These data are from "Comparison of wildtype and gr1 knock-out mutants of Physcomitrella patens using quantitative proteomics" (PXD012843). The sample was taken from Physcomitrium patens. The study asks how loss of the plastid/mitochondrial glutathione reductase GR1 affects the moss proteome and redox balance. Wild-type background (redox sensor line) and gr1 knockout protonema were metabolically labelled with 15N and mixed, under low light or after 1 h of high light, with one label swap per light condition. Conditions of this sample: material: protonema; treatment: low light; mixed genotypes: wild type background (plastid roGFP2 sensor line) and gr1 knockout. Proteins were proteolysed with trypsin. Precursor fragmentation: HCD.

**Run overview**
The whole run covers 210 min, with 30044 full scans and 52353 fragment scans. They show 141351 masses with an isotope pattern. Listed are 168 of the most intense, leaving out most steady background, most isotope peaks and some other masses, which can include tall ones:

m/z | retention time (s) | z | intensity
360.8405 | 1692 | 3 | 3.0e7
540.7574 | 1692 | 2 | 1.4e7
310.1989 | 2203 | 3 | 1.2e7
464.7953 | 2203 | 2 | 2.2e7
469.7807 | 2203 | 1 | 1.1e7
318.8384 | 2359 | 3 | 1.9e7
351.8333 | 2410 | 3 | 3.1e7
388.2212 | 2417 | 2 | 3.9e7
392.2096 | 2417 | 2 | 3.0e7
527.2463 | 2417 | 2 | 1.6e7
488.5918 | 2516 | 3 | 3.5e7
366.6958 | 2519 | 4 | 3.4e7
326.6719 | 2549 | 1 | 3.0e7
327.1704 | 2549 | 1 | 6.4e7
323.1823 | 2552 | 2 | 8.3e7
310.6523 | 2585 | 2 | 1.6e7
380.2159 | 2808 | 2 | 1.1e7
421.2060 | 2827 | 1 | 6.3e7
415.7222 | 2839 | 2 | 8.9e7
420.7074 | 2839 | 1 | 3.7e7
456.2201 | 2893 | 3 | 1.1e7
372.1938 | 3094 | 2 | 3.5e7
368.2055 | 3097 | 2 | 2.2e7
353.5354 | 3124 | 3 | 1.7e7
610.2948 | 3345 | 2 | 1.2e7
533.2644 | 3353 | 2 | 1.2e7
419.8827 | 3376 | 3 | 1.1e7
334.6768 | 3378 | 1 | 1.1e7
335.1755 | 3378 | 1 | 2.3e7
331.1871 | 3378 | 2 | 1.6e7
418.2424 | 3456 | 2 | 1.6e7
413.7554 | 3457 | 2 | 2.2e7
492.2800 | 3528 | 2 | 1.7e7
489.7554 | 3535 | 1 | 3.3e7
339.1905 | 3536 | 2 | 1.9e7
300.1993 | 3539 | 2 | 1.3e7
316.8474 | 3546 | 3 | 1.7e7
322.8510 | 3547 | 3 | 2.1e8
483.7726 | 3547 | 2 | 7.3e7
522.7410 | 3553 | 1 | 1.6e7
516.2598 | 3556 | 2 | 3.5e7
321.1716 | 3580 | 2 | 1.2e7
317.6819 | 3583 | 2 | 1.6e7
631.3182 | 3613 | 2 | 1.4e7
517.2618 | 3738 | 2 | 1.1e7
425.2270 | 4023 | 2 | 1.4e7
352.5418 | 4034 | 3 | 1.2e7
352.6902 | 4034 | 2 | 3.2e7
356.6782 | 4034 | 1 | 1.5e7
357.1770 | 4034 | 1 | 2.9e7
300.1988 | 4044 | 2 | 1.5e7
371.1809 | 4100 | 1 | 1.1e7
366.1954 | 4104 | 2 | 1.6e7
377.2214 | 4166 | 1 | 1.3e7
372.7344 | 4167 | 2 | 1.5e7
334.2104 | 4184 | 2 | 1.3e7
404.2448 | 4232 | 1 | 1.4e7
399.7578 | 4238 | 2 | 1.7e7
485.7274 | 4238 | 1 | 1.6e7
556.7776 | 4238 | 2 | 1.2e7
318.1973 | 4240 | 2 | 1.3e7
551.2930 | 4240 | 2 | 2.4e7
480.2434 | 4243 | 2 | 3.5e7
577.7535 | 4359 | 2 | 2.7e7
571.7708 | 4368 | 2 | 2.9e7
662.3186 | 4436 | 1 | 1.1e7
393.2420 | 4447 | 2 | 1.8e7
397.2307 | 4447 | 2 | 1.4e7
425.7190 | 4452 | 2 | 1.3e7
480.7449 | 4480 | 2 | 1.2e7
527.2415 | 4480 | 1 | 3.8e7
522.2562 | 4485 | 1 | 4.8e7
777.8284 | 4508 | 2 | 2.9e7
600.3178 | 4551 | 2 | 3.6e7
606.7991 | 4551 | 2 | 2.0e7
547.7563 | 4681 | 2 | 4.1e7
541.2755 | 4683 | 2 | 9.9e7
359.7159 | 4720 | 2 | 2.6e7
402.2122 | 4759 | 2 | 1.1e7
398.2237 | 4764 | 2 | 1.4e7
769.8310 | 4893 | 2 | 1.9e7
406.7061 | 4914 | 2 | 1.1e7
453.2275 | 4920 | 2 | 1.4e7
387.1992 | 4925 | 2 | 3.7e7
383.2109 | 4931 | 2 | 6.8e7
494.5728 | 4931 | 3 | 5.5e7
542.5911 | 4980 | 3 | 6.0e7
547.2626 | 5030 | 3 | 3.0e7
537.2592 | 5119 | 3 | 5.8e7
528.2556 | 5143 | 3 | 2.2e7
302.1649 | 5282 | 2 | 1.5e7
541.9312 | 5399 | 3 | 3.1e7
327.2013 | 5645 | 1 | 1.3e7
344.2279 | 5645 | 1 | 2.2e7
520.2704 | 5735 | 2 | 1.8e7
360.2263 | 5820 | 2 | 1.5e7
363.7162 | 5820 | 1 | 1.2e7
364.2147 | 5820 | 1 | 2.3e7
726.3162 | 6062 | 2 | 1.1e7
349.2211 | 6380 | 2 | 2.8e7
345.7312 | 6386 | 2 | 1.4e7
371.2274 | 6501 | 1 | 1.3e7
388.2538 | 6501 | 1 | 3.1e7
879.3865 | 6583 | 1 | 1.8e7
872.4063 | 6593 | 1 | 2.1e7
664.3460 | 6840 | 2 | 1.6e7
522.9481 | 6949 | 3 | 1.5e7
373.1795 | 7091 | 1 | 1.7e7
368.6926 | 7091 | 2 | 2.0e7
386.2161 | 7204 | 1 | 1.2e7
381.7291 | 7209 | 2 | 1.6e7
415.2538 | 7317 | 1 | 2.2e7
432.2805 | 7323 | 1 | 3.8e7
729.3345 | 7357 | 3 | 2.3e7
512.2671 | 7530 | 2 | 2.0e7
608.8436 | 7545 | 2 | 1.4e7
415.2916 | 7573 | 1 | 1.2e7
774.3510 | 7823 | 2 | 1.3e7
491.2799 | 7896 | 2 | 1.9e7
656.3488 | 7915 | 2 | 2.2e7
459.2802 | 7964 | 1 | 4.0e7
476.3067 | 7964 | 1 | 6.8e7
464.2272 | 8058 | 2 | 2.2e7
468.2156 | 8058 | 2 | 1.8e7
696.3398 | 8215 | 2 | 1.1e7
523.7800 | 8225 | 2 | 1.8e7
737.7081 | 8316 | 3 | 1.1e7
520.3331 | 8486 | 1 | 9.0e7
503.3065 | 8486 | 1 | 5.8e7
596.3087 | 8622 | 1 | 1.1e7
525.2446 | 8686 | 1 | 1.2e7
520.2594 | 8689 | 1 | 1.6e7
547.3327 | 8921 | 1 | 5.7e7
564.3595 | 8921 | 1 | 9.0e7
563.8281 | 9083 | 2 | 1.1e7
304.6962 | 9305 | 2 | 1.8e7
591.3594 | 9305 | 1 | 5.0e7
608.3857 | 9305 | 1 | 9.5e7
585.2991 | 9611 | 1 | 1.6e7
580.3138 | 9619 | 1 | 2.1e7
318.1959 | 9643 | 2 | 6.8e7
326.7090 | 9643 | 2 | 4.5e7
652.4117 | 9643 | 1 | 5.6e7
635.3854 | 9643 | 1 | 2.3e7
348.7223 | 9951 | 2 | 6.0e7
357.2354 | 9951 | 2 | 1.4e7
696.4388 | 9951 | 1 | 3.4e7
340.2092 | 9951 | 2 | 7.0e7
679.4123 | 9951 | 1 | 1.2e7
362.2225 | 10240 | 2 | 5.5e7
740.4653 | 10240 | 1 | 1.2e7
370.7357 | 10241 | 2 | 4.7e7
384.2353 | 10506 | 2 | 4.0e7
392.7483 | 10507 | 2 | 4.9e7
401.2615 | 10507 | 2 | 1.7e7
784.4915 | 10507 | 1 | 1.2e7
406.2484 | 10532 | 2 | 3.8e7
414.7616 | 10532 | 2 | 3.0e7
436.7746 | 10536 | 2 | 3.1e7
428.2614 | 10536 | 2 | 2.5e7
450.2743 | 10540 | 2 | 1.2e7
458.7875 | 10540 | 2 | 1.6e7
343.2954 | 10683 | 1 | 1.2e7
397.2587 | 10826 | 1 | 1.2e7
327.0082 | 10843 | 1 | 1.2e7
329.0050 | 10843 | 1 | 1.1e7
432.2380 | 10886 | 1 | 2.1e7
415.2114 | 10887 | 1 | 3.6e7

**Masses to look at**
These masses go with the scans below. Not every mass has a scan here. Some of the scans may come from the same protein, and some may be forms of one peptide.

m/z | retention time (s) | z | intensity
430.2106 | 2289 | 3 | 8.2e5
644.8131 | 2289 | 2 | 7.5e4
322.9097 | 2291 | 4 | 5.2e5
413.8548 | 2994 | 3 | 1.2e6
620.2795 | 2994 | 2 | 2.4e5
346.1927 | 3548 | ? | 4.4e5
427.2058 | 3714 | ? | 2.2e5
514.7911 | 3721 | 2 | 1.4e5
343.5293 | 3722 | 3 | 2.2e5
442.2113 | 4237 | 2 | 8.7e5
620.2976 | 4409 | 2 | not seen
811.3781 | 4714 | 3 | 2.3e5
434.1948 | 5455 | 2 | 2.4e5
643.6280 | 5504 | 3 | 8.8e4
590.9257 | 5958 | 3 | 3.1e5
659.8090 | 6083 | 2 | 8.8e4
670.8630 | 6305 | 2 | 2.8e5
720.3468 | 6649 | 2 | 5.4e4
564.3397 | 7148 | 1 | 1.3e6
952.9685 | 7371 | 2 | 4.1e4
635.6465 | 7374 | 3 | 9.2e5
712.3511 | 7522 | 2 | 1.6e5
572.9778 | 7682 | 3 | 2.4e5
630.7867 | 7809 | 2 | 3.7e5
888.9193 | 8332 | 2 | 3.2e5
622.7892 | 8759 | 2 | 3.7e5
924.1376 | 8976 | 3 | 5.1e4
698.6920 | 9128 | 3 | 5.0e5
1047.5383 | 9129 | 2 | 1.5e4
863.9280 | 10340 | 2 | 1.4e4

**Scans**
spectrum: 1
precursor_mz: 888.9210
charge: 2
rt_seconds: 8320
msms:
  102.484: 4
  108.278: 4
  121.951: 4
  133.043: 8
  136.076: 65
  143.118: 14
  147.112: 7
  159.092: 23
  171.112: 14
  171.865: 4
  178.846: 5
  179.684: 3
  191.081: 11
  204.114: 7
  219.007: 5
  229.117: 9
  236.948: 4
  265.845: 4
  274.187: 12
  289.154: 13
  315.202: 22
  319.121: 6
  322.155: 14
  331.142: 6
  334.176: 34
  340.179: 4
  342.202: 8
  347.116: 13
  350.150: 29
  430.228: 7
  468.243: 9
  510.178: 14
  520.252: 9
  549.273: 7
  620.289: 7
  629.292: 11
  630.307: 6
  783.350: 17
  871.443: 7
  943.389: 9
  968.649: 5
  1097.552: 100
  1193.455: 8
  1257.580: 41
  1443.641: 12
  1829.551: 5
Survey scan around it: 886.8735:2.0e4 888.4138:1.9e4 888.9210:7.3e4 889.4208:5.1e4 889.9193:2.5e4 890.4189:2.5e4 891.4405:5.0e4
Peptide candidates:
* AVYWC(+57.02)PELQAEDPAK [99%]
Annotated peaks:
mz,ion
1097.552,y10
136.076,Imm-Y
1257.580,y11
334.176,b3
350.150,internal-YW
159.092,Imm-W
315.202,y3
143.118,a2
322.155,internal-YW-CO
510.178,internal-YWC(+57.02)
171.112,b2
347.116,internal-WC(+57.02)
1443.641,y12
629.292,y11++
520.252,b4
468.243,internal-PELQ
133.043,Imm-C(cam)
549.273,y10++
430.228,y4
620.289,y11-H2O++
147.112,y1
871.443,y8
319.121,internal-WC(+57.02)-CO
630.307,y6

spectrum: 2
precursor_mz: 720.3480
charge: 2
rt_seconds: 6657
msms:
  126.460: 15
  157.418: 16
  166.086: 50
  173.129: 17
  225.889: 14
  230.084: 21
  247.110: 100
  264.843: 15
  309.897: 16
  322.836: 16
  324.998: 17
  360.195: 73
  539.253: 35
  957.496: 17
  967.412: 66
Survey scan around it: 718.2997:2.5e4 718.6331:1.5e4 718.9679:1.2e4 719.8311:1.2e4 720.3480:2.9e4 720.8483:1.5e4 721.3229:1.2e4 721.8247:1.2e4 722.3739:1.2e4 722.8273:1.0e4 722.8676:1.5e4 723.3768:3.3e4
Peptide candidates:
* VM(+15.99)LLPESDPNATH [90%]
Annotated peaks:
mz,ion
247.110,b2
360.195,b3
967.412,y9
539.253,y5

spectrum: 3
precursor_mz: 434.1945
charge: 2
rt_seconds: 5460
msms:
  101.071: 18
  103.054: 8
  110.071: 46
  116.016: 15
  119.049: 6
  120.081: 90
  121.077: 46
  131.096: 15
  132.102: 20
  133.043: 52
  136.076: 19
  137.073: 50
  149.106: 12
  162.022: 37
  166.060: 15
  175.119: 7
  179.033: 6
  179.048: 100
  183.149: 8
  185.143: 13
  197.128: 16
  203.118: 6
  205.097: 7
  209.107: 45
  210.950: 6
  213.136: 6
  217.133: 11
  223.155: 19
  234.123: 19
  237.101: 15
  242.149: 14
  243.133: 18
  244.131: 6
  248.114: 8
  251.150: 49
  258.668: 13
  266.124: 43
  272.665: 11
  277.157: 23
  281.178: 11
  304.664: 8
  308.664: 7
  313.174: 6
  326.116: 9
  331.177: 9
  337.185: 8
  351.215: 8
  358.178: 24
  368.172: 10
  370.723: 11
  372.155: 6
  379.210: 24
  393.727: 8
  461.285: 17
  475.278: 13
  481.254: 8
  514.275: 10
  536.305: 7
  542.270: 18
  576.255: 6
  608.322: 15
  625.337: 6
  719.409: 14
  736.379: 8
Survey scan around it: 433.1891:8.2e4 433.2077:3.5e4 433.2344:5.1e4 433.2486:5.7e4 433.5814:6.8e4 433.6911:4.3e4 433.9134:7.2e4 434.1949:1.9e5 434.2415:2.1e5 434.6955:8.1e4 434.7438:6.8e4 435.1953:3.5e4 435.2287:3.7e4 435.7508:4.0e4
Peptide candidates:
* GAHIYFC(+57.02) [90%]
Annotated peaks:
mz,ion
179.048,y1
120.081,Imm-F
133.043,Imm-C(cam)
110.071,Imm-H
266.124,b3
379.210,b4
136.076,Imm-Y
101.071,a2
542.270,b5
514.275,a5
326.116,y2
351.215,a4
248.114,b3-H2O

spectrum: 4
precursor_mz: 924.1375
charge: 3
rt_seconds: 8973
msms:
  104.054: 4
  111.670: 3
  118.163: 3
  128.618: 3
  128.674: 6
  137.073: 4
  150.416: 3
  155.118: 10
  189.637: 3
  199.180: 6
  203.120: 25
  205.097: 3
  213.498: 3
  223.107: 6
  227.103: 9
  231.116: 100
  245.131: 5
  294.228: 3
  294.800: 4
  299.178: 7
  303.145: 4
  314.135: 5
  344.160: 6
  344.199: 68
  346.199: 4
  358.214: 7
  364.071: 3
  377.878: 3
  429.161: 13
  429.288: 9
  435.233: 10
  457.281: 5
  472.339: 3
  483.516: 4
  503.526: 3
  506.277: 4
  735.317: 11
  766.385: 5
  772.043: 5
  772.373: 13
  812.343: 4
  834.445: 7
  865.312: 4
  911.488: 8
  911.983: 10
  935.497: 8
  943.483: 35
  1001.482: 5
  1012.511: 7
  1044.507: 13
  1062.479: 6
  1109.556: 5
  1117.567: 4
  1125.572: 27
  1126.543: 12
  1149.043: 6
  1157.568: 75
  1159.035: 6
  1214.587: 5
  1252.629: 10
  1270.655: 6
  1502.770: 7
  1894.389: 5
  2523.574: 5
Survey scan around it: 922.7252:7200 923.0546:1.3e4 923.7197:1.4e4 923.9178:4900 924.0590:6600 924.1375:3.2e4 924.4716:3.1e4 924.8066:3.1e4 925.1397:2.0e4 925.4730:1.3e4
Peptide candidates:
* VMLLPESDPNATHIM(+15.99)VATGTGIAPYR [90%]
Annotated peaks:
mz,ion
231.116,b2
1157.568,y22++
344.199,b3
943.483,y18++
203.120,a2
1044.507,y20++
429.161,internal-PESD
1252.629,y12
435.233,y3
911.983,y18-CH4SO++ iso1
227.103,internal-PE
429.288,a4
935.497,y9
911.488,y18-CH4SO++
1012.511,y20-CH4SO++
358.214,internal-MLL
1502.770,y14
834.445,y8
1270.655,y24++
1149.043,y22-NH3++
457.281,b4
245.131,y4-NH3++
314.135,internal-PES
104.054,Imm-M
506.277,y4

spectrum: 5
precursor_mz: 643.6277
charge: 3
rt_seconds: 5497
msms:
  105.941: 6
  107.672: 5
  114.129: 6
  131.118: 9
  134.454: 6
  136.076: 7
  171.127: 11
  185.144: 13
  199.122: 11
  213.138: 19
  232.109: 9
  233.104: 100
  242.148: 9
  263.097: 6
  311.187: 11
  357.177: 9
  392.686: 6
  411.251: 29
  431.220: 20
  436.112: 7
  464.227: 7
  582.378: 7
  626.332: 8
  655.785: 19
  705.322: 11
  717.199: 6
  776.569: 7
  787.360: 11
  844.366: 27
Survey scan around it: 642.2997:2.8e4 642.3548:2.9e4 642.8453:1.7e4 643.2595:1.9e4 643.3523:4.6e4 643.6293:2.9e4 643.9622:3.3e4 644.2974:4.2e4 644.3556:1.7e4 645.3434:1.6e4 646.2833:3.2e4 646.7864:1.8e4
Peptide candidates:
* LQDYVTESEREDMSAR [90%]
Annotated peaks:
mz,ion
844.366,y14++
655.785,y11++
705.322,y12++
242.148,b2
357.177,b3
136.076,Imm-Y
464.227,y4

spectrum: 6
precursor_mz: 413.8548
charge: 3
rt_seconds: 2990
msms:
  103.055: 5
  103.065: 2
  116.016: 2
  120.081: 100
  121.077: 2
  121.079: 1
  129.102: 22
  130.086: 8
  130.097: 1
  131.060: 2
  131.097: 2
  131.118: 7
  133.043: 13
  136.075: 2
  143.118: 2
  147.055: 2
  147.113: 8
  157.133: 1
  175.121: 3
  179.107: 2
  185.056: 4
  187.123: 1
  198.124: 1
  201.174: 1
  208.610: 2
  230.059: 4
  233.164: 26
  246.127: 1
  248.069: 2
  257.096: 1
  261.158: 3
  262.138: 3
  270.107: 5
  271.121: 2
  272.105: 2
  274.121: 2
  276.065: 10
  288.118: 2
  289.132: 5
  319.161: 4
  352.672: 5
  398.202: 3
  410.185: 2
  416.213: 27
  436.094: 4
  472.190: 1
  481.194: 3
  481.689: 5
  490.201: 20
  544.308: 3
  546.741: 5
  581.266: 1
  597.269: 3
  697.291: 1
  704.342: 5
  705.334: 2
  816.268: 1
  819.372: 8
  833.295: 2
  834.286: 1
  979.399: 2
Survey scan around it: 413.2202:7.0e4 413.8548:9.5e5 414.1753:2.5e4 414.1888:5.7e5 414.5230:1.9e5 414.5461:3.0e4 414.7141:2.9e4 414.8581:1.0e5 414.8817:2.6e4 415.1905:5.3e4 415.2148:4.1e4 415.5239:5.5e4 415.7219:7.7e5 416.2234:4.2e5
Peptide candidates:
* FLC(+57.02)DC(+57.02)KPGDK [99%]
Annotated peaks:
mz,ion
120.081,Imm-F
416.213,y4
233.164,a2
129.102,y1-H2O
490.201,y8++
133.043,Imm-C(cam)
276.065,internal-C(+57.02)D
819.372,y7
130.086,y1-NH3
147.113,y1
352.672,y6++
546.741,y9++
289.132,internal-C(+57.02)K
704.342,y6
270.107,internal-PGD
481.689,y8-NH3++
436.094,internal-C(+57.02)DC(+57.02)
319.161,y3
261.158,b2
398.202,y4-H2O
544.308,y5
481.194,b8-NH3++
262.138,y2
979.399,y8
248.069,internal-C(+57.02)D-CO
274.121,internal-LC(+57.02)
410.185,y7++
208.610,y4++
246.127,internal-LC(+57.02)-CO

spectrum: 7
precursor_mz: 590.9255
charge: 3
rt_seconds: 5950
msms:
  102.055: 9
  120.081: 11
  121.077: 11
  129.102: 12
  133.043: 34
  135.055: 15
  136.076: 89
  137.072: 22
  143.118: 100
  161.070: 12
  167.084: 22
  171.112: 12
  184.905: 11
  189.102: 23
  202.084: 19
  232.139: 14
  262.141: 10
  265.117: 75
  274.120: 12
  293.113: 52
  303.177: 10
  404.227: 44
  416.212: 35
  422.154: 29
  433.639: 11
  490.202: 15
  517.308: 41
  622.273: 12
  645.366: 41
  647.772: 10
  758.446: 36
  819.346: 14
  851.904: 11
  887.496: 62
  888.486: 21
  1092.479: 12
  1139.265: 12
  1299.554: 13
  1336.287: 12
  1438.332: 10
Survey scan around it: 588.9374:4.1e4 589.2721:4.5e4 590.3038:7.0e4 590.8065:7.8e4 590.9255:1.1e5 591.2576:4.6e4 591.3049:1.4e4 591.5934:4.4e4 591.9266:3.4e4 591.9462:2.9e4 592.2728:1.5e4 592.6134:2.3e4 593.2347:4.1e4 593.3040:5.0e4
Relative to scan 6, this peptide measures about 531.21 Da heavier. Recurring here: scan 6's y2, y4 and y8++.
Peptide candidates:
* GIC(+57.02)SNFLC(+57.02)DC(+57.02)KPGDK [90%]
Annotated peaks:
mz,ion
143.118,a2
416.212,y4
133.043,Imm-C(cam)
490.202,y8++
1092.479,y9
171.112,b2
129.102,y1-H2O
120.081,Imm-F
262.141,y2
Another precursor seems to contribute: YEELQITAGR (2+, m/z 590.30): y2 232.139, b2 293.113, y3 303.177, y4 404.227, b3 422.154, y5 517.308, y6 645.366, y7 758.446, y8 887.496

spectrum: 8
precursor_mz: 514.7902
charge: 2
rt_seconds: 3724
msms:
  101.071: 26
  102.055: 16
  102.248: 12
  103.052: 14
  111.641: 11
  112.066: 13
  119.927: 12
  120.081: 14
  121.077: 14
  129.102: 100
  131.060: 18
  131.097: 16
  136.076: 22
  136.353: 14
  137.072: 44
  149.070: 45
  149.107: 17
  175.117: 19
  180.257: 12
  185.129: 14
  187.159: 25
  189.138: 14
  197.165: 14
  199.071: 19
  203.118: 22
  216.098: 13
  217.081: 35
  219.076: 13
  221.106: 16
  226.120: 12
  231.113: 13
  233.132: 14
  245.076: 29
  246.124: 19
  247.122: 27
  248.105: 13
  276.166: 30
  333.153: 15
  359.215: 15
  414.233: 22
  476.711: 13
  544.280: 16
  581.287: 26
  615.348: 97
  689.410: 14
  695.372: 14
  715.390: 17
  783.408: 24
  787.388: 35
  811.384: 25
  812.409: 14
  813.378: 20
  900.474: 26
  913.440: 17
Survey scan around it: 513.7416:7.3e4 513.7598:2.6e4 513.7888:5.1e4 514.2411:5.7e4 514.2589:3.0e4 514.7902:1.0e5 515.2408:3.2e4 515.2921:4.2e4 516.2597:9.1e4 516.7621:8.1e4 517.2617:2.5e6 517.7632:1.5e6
Peptide candidates:
* KLGDPLETR [99%]
Annotated peaks:
mz,ion
615.348,y5
787.388,y7
276.166,y2
900.474,y8
414.233,b4
175.117,y1
102.055,Imm-E

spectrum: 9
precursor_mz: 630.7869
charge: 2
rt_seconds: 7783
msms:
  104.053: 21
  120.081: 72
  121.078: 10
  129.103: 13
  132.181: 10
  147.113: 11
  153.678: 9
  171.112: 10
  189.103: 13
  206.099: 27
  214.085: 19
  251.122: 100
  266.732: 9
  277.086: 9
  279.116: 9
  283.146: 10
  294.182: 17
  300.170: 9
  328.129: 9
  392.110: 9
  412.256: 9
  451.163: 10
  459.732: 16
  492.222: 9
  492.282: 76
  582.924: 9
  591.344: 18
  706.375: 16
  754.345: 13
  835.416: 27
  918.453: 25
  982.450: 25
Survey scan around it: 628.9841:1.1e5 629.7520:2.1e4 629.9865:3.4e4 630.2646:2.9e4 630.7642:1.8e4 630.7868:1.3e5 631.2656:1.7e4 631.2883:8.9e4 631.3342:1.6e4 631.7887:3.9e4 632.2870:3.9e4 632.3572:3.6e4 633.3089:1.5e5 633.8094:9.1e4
Peptide candidates:
* MFM(+15.99)EDVPTFK [99%]
Annotated peaks:
mz,ion
251.122,a2
492.282,y4
120.081,Imm-F
835.416,y7
982.450,y8
918.453,y8-CH4SO
104.053,Imm-M
591.344,y5
294.182,y2
706.375,y6
129.103,y1-H2O
147.113,y1
277.086,internal-M(+15.99)E
392.110,internal-M(+15.99)ED
279.116,b2

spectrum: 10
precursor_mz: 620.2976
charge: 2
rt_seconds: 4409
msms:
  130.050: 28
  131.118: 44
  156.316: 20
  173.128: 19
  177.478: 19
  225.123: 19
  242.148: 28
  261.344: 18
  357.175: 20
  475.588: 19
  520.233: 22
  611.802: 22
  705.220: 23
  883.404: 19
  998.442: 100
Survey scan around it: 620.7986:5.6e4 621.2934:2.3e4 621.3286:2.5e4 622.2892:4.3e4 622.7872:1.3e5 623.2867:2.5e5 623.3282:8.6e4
Peptide candidates:
* LQDYVTESER [90%]
Annotated peaks:
mz,ion
998.442,y8
242.148,b2
520.233,b4
357.175,b3
225.123,b2-NH3
883.404,y7

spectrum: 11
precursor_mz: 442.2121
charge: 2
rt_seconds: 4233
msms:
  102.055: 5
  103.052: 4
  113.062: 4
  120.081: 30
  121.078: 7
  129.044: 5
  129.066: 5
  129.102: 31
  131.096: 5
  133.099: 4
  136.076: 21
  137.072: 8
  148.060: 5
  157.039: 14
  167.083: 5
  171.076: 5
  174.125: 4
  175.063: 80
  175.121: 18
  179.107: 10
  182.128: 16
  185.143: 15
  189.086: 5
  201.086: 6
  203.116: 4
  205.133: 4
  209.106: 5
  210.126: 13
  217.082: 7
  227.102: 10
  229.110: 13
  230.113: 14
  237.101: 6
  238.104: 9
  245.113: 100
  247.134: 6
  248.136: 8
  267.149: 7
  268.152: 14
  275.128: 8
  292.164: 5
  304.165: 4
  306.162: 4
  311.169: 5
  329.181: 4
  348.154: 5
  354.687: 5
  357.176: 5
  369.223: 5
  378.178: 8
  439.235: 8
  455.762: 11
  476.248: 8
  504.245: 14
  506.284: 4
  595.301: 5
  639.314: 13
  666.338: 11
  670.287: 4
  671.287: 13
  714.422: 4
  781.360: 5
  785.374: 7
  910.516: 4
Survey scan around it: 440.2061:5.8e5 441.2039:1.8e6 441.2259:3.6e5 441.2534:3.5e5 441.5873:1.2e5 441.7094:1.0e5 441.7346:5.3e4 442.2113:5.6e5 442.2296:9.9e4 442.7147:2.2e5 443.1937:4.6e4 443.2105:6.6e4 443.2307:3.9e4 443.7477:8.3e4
Peptide candidates:
* YKEAFPE [85%]
* something else [15%]
Annotated peaks:
mz,ion
245.113,y2
120.081,Imm-F
136.076,Imm-Y
639.314,b5
227.102,y2-H2O
476.248,internal-KEAF
311.169,internal-KEA-H2O
292.164,b2
148.060,y1
348.154,internal-EAF
102.055,Imm-E
329.181,internal-KEA

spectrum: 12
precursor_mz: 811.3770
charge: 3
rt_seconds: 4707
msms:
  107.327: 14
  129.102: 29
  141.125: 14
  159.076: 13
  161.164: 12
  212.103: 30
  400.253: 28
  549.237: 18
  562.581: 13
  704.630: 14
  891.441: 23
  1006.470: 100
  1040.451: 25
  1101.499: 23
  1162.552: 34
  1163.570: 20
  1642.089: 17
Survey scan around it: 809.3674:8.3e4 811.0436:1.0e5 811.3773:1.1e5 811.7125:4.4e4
Peptide candidates:
* ASAPTDDKPEDAAGVDSSSTEGPVK picked at isotope +1 [90%]
Annotated peaks:
mz,ion
1006.470,y10
1162.552,y12
212.103,b3-H2O
129.102,y1-H2O
400.253,y4
891.441,y9
1101.499,y22++
159.076,b2

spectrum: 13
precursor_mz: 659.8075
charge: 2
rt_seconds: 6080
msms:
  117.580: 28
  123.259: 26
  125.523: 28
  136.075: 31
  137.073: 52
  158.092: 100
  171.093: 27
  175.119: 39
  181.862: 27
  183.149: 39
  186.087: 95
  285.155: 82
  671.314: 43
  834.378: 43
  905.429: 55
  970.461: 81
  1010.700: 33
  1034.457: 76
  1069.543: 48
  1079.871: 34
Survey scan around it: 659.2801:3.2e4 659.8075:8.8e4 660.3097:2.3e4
Peptide candidates:
* NAVEAYVYSM(+15.99)R [99%]
Annotated peaks:
mz,ion
158.092,a2
186.087,b2
285.155,b3
970.461,y8-CH4SO
1034.457,y8
834.378,y6
671.314,y5
175.119,y1
136.075,Imm-Y

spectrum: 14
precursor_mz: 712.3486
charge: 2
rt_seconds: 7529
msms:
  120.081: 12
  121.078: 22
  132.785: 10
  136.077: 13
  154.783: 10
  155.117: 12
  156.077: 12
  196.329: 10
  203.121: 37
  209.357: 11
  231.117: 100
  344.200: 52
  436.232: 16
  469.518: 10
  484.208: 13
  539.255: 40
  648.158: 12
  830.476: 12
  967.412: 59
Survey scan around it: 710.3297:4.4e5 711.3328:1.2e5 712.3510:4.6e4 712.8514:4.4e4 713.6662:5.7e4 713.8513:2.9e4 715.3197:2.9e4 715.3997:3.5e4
Against scan 2, the neutral mass is about 16.00 Da lighter. Recurring here: that scan's y5 and y9. Moved by the same mass: scan 2's b2 to 231.117, b3 to 344.200.
Peptide candidates:
* VMLLPESDPNATH [90%]
Annotated peaks:
mz,ion
231.117,b2
967.412,y9
344.200,b3
539.255,y5
203.121,a2
484.208,y9++
156.077,y1

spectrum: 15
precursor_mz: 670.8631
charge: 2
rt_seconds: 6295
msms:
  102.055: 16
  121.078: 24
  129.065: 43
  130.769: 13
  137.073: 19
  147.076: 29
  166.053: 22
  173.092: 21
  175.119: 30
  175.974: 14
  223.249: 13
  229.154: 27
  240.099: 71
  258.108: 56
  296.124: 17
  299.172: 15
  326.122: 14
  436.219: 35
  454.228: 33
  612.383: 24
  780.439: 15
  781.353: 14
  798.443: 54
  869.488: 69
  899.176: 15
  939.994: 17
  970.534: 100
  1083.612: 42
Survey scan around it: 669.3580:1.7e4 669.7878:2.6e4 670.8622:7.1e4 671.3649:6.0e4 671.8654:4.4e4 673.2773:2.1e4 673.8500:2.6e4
Peptide candidates:
* EQLTAEGPQLVR [99%]
Annotated peaks:
mz,ion
970.534,y9
240.099,b2-H2O
869.488,y8
258.108,b2
798.443,y7
1083.612,y10
454.228,b4-H2O
175.119,y1
612.383,y5
173.092,internal-TA
102.055,a1
780.439,y7-H2O

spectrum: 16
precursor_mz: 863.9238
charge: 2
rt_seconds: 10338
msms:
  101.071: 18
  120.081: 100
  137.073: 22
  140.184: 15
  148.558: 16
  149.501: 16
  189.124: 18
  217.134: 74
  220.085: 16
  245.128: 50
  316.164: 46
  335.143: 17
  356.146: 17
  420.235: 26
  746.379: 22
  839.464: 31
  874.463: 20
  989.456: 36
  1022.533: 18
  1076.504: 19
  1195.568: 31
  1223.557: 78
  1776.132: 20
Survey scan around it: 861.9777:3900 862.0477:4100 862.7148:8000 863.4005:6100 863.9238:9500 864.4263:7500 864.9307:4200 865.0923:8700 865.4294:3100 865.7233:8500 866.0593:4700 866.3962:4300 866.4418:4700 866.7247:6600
Peptide candidates:
* VRDFEVQDSFPFAIG [90%]
Annotated peaks:
mz,ion
120.081,Imm-F
1223.557,b10
316.164,internal-PFA
989.456,b8
1195.568,a10
746.379,b6
1076.504,b9
101.071,Imm-Q
189.124,y2

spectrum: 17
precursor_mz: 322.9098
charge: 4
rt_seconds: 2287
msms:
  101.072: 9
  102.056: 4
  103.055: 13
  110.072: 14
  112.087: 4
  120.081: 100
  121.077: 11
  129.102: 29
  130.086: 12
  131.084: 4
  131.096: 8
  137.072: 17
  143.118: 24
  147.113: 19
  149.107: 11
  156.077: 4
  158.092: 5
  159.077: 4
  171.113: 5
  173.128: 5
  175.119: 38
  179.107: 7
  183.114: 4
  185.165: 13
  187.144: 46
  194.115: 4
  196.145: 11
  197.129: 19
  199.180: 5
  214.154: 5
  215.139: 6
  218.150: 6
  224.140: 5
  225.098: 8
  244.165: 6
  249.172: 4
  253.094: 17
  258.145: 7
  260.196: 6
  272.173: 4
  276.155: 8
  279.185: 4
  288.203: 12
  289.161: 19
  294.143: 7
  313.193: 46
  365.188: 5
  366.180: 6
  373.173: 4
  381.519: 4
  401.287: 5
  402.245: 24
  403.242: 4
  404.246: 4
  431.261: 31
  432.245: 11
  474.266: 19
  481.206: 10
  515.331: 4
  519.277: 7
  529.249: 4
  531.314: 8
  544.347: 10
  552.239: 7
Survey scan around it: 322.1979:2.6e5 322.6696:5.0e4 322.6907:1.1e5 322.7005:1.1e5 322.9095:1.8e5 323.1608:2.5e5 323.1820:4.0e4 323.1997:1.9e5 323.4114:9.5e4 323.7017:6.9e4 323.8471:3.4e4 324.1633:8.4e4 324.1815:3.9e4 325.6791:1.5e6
Peptide candidates:
* FDHIDAADKEK [90%]
Annotated peaks:
mz,ion
120.081,Imm-F
129.102,y1-H2O
147.113,y1
110.072,Imm-H
130.086,y1-NH3
481.206,internal-DHID
276.155,y2
258.145,y2-H2O
519.277,y4
366.180,internal-DHI
404.246,y3
194.115,y3-NH3++
102.056,Imm-E
373.173,internal-DKE

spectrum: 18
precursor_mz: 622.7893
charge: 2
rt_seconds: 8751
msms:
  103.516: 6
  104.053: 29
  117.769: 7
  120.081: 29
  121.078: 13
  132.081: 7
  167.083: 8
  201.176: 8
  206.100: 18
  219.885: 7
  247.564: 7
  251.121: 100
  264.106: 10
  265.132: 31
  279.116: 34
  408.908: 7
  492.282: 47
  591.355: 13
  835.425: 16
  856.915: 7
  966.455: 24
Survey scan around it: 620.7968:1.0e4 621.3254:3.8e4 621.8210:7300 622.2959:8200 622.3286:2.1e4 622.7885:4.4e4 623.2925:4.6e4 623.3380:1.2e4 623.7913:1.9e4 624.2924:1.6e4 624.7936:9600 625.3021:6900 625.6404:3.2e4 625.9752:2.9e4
Relative to scan 9, this peptide measures about 16.00 Da lighter. Recurring here: that scan's b2, y4, y5 and y7. Shifted by that mass: scan 9's y8 to 966.455.
Peptide candidates:
* MFMEDVPTFK [90%]
Annotated peaks:
mz,ion
251.121,a2
492.282,y4
279.116,b2
104.053,Imm-M
120.081,Imm-F
966.455,y8
835.425,y7
591.355,y5

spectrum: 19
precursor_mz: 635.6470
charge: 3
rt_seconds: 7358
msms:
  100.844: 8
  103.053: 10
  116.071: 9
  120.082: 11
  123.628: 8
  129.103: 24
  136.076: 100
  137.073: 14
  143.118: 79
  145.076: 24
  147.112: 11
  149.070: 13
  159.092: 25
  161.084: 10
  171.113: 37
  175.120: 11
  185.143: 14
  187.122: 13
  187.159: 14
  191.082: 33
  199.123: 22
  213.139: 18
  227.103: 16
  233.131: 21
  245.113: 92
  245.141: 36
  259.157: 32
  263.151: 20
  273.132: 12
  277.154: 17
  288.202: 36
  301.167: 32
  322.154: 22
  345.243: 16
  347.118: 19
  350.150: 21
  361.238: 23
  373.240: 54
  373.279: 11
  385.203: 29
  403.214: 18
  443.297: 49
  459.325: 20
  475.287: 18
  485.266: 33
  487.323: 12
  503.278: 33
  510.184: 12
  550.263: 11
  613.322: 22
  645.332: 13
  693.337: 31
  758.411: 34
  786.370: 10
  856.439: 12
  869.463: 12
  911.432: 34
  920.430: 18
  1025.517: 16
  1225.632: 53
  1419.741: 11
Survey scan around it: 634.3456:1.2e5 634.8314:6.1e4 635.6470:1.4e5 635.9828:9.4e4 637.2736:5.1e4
Against scan 1, this peptide measures about 128.09 Da heavier. The peaks in common include that scan's b2 and y1. Moved by the same mass, divided by the ion's charge: that scan's y3 to 443.297 (y4 here), y6 to 758.411 (y7 here), y10 to 1225.632 (y11 here), y10++ to 613.322 (y11++ here), y11++ to 693.337 (y12++ here).
Peptide candidates:
* AVYWC(+57.02)PELQAEDPAKK [90%]
Annotated peaks:
mz,ion
136.076,Imm-Y
143.118,a2
1225.632,y11
443.297,y4
171.113,b2
758.411,y7
693.337,y12++
159.092,Imm-W
129.103,y1-H2O
613.322,y11++
147.112,y1
786.370,y13++

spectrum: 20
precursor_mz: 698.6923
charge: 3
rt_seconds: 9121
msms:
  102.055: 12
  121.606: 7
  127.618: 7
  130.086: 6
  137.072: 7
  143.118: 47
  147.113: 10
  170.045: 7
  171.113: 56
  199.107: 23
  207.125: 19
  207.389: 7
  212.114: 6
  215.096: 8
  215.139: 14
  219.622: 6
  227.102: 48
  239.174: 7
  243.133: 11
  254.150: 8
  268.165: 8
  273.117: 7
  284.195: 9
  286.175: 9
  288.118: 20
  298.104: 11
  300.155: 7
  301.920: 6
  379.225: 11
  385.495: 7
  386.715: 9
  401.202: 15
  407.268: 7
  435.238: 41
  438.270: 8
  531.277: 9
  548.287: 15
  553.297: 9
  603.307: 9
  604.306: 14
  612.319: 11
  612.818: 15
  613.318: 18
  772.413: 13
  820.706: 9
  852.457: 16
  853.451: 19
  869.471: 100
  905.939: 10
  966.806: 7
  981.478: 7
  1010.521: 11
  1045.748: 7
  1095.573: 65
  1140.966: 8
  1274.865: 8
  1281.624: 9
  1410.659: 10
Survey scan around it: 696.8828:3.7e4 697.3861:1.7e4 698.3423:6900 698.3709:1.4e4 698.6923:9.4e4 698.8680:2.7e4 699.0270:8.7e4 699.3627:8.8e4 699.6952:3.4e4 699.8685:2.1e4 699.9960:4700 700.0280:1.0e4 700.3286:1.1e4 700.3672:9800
Peptide candidates:
* VALTADLEGEPEPPMHLFK [99%]
Annotated peaks:
mz,ion
869.471,y7
1095.573,y9
171.113,b2
227.102,internal-EP
143.118,a2
435.238,y7++
199.107,internal-EP-CO
288.118,internal-TAD
613.318,y10++ iso1
852.457,b9-H2O
401.202,internal-LTAD
612.818,y10++
548.287,y9++
215.139,internal-LT
604.306,y10-NH3++
772.413,y6
102.055,Imm-E
243.133,internal-LE
905.939,y16++
1410.659,y12
147.113,y1
284.195,b3
553.297,b6-H2O
1281.624,y11
286.175,internal-ALT
386.715,y6++
268.165,internal-ALT-H2O
438.270,b5-H2O
407.268,y3
981.478,b10-H2O
300.155,internal-ADL
130.086,y1-NH3

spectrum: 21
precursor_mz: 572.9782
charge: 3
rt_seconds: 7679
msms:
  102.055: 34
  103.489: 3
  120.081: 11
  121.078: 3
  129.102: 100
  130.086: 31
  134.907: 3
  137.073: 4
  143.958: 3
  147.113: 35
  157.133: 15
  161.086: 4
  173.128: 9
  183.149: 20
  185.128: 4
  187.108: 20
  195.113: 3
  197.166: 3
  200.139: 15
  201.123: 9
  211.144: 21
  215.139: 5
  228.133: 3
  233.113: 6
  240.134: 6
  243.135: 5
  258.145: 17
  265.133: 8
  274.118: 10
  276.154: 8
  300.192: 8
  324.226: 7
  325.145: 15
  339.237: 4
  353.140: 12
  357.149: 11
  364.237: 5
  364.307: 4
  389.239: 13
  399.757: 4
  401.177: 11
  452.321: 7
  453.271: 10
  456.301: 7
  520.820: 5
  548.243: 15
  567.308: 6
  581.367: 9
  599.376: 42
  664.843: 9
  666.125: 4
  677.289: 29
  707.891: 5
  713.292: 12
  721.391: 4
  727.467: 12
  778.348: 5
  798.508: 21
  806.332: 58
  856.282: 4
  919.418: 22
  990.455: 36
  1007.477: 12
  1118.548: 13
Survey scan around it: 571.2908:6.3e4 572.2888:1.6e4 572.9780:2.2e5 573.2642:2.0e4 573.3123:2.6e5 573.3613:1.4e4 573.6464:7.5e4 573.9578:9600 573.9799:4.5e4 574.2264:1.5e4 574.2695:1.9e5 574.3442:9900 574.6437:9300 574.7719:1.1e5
Peptide candidates:
* RDEFEELAKPILEK [99%]
Annotated peaks:
mz,ion
129.102,y1-H2O
806.332,b6
599.376,y5
990.455,b8
147.113,y1
102.055,Imm-E
130.086,y1-NH3
677.289,b5
919.418,b7
798.508,y7
211.144,internal-PI
183.149,internal-PI-CO
258.145,y2-H2O
200.139,internal-AK
157.133,internal-LA-CO
548.243,b4
389.239,y3
1118.548,b9
727.467,y6
401.177,b3
120.081,Imm-F
453.271,internal-PILE
581.367,y5-H2O
664.843,b11++
276.154,y2
300.192,y5++
324.226,internal-PIL
456.301,y8++
452.321,internal-KPIL
215.139,internal-EL-CO
520.820,y9++
243.135,internal-EL
364.237,y6++
185.128,internal-LA
339.237,internal-KPI
721.391,b12++
399.757,y7++

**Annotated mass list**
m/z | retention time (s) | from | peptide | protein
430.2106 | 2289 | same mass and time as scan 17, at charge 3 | FDHIDAADKEK | Heat shock 70 kDa protein 14 (A0A2K1IF74)
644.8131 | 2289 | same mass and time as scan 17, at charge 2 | FDHIDAADKEK | Heat shock 70 kDa protein 14 (A0A2K1IF74)
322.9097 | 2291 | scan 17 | FDHIDAADKEK | Heat shock 70 kDa protein 14 (A0A2K1IF74)
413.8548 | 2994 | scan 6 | FLC(+57.02)DC(+57.02)KPGDK | Ferredoxin--NADP reductase, chloroplastic (A9SX66)
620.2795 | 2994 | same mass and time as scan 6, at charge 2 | FLC(+57.02)DC(+57.02)KPGDK | Ferredoxin--NADP reductase, chloroplastic (A9SX66)
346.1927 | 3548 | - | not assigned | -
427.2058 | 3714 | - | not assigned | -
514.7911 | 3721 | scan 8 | KLGDPLETR | Heat shock 70 kDa protein 14 (A0A2K1IF74)
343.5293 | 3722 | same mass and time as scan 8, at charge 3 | KLGDPLETR | Heat shock 70 kDa protein 14 (A0A2K1IF74)
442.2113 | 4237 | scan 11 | YKEAFPE | Ferredoxin--NADP reductase, chloroplastic (A9SX66)
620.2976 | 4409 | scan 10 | LQDYVTESER | a variant or close relative of Heat shock 70 kDa protein 14 (A0A2K1IF74)
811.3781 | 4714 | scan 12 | ASAPTDDKPEDAAGVDSSSTEGPVK picked at isotope +1 | Heat shock 70 kDa protein 14 (A0A2K1IF74)
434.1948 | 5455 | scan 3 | GAHIYFC(+57.02) | Ferredoxin--NADP reductase, chloroplastic (A9SX66)
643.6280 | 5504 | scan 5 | LQDYVTESEREDMSAR | a variant or close relative of Heat shock 70 kDa protein 14 (A0A2K1IF74)
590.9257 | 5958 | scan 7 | GIC(+57.02)SNFLC(+57.02)DC(+57.02)KPGDK | Ferredoxin--NADP reductase, chloroplastic (A9SX66)
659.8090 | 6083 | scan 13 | NAVEAYVYSM(+15.99)R | Heat shock 70 kDa protein 14 (A0A2K1IF74)
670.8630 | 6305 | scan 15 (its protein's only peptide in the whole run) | EQLTAEGPQLVR | a variant or close relative of Thioredoxin domain-containing protein (A0A2K1INI9) (rests on one peptide)
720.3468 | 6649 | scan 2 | VM(+15.99)LLPESDPNATH | Ferredoxin--NADP reductase, chloroplastic (A9SX66)
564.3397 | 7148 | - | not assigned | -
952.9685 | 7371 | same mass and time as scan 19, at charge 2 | AVYWC(+57.02)PELQAEDPAKK | Ferredoxin--NADP reductase, chloroplastic (A9SX66)
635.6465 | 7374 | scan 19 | AVYWC(+57.02)PELQAEDPAKK | Ferredoxin--NADP reductase, chloroplastic (A9SX66)
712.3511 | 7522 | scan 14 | VMLLPESDPNATH | Ferredoxin--NADP reductase, chloroplastic (A9SX66)
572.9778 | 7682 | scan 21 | RDEFEELAKPILEK | Heat shock 70 kDa protein 14 (A0A2K1IF74)
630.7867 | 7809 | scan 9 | MFM(+15.99)EDVPTFK | Ferredoxin--NADP reductase, chloroplastic (A9SX66)
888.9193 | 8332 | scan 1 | AVYWC(+57.02)PELQAEDPAK | Ferredoxin--NADP reductase, chloroplastic (A9SX66)
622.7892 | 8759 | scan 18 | MFMEDVPTFK | Ferredoxin--NADP reductase, chloroplastic (A9SX66)
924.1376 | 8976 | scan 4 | VMLLPESDPNATHIM(+15.99)VATGTGIAPYR | Ferredoxin--NADP reductase, chloroplastic (A9SX66)
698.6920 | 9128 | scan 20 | VALTADLEGEPEPPMHLFK | Ferredoxin--NADP reductase, chloroplastic (A9SX66)
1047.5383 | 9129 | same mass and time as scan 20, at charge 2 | VALTADLEGEPEPPMHLFK | Ferredoxin--NADP reductase, chloroplastic (A9SX66)
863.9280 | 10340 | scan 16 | VRDFEVQDSFPFAIG | Heat shock 70 kDa protein 14 (A0A2K1IF74)

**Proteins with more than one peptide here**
- Scans 1, 2, 3, 4, 6, 7, 9, 11, 14, 18, 19 and 20: 10 peptides of Ferredoxin--NADP reductase, chloroplastic (LOC112286667, A9SX66). These scans cover residues 73-91, 178-208, 218-243, 249-258, 284-290 and 330-336 of its 378 residues.
- Scans 5, 8, 10, 12, 13, 16, 17 and 21: 8 peptides of Heat shock 70 kDa protein 14 (LOC112276629, A0A2K1IF74) or of its close relatives.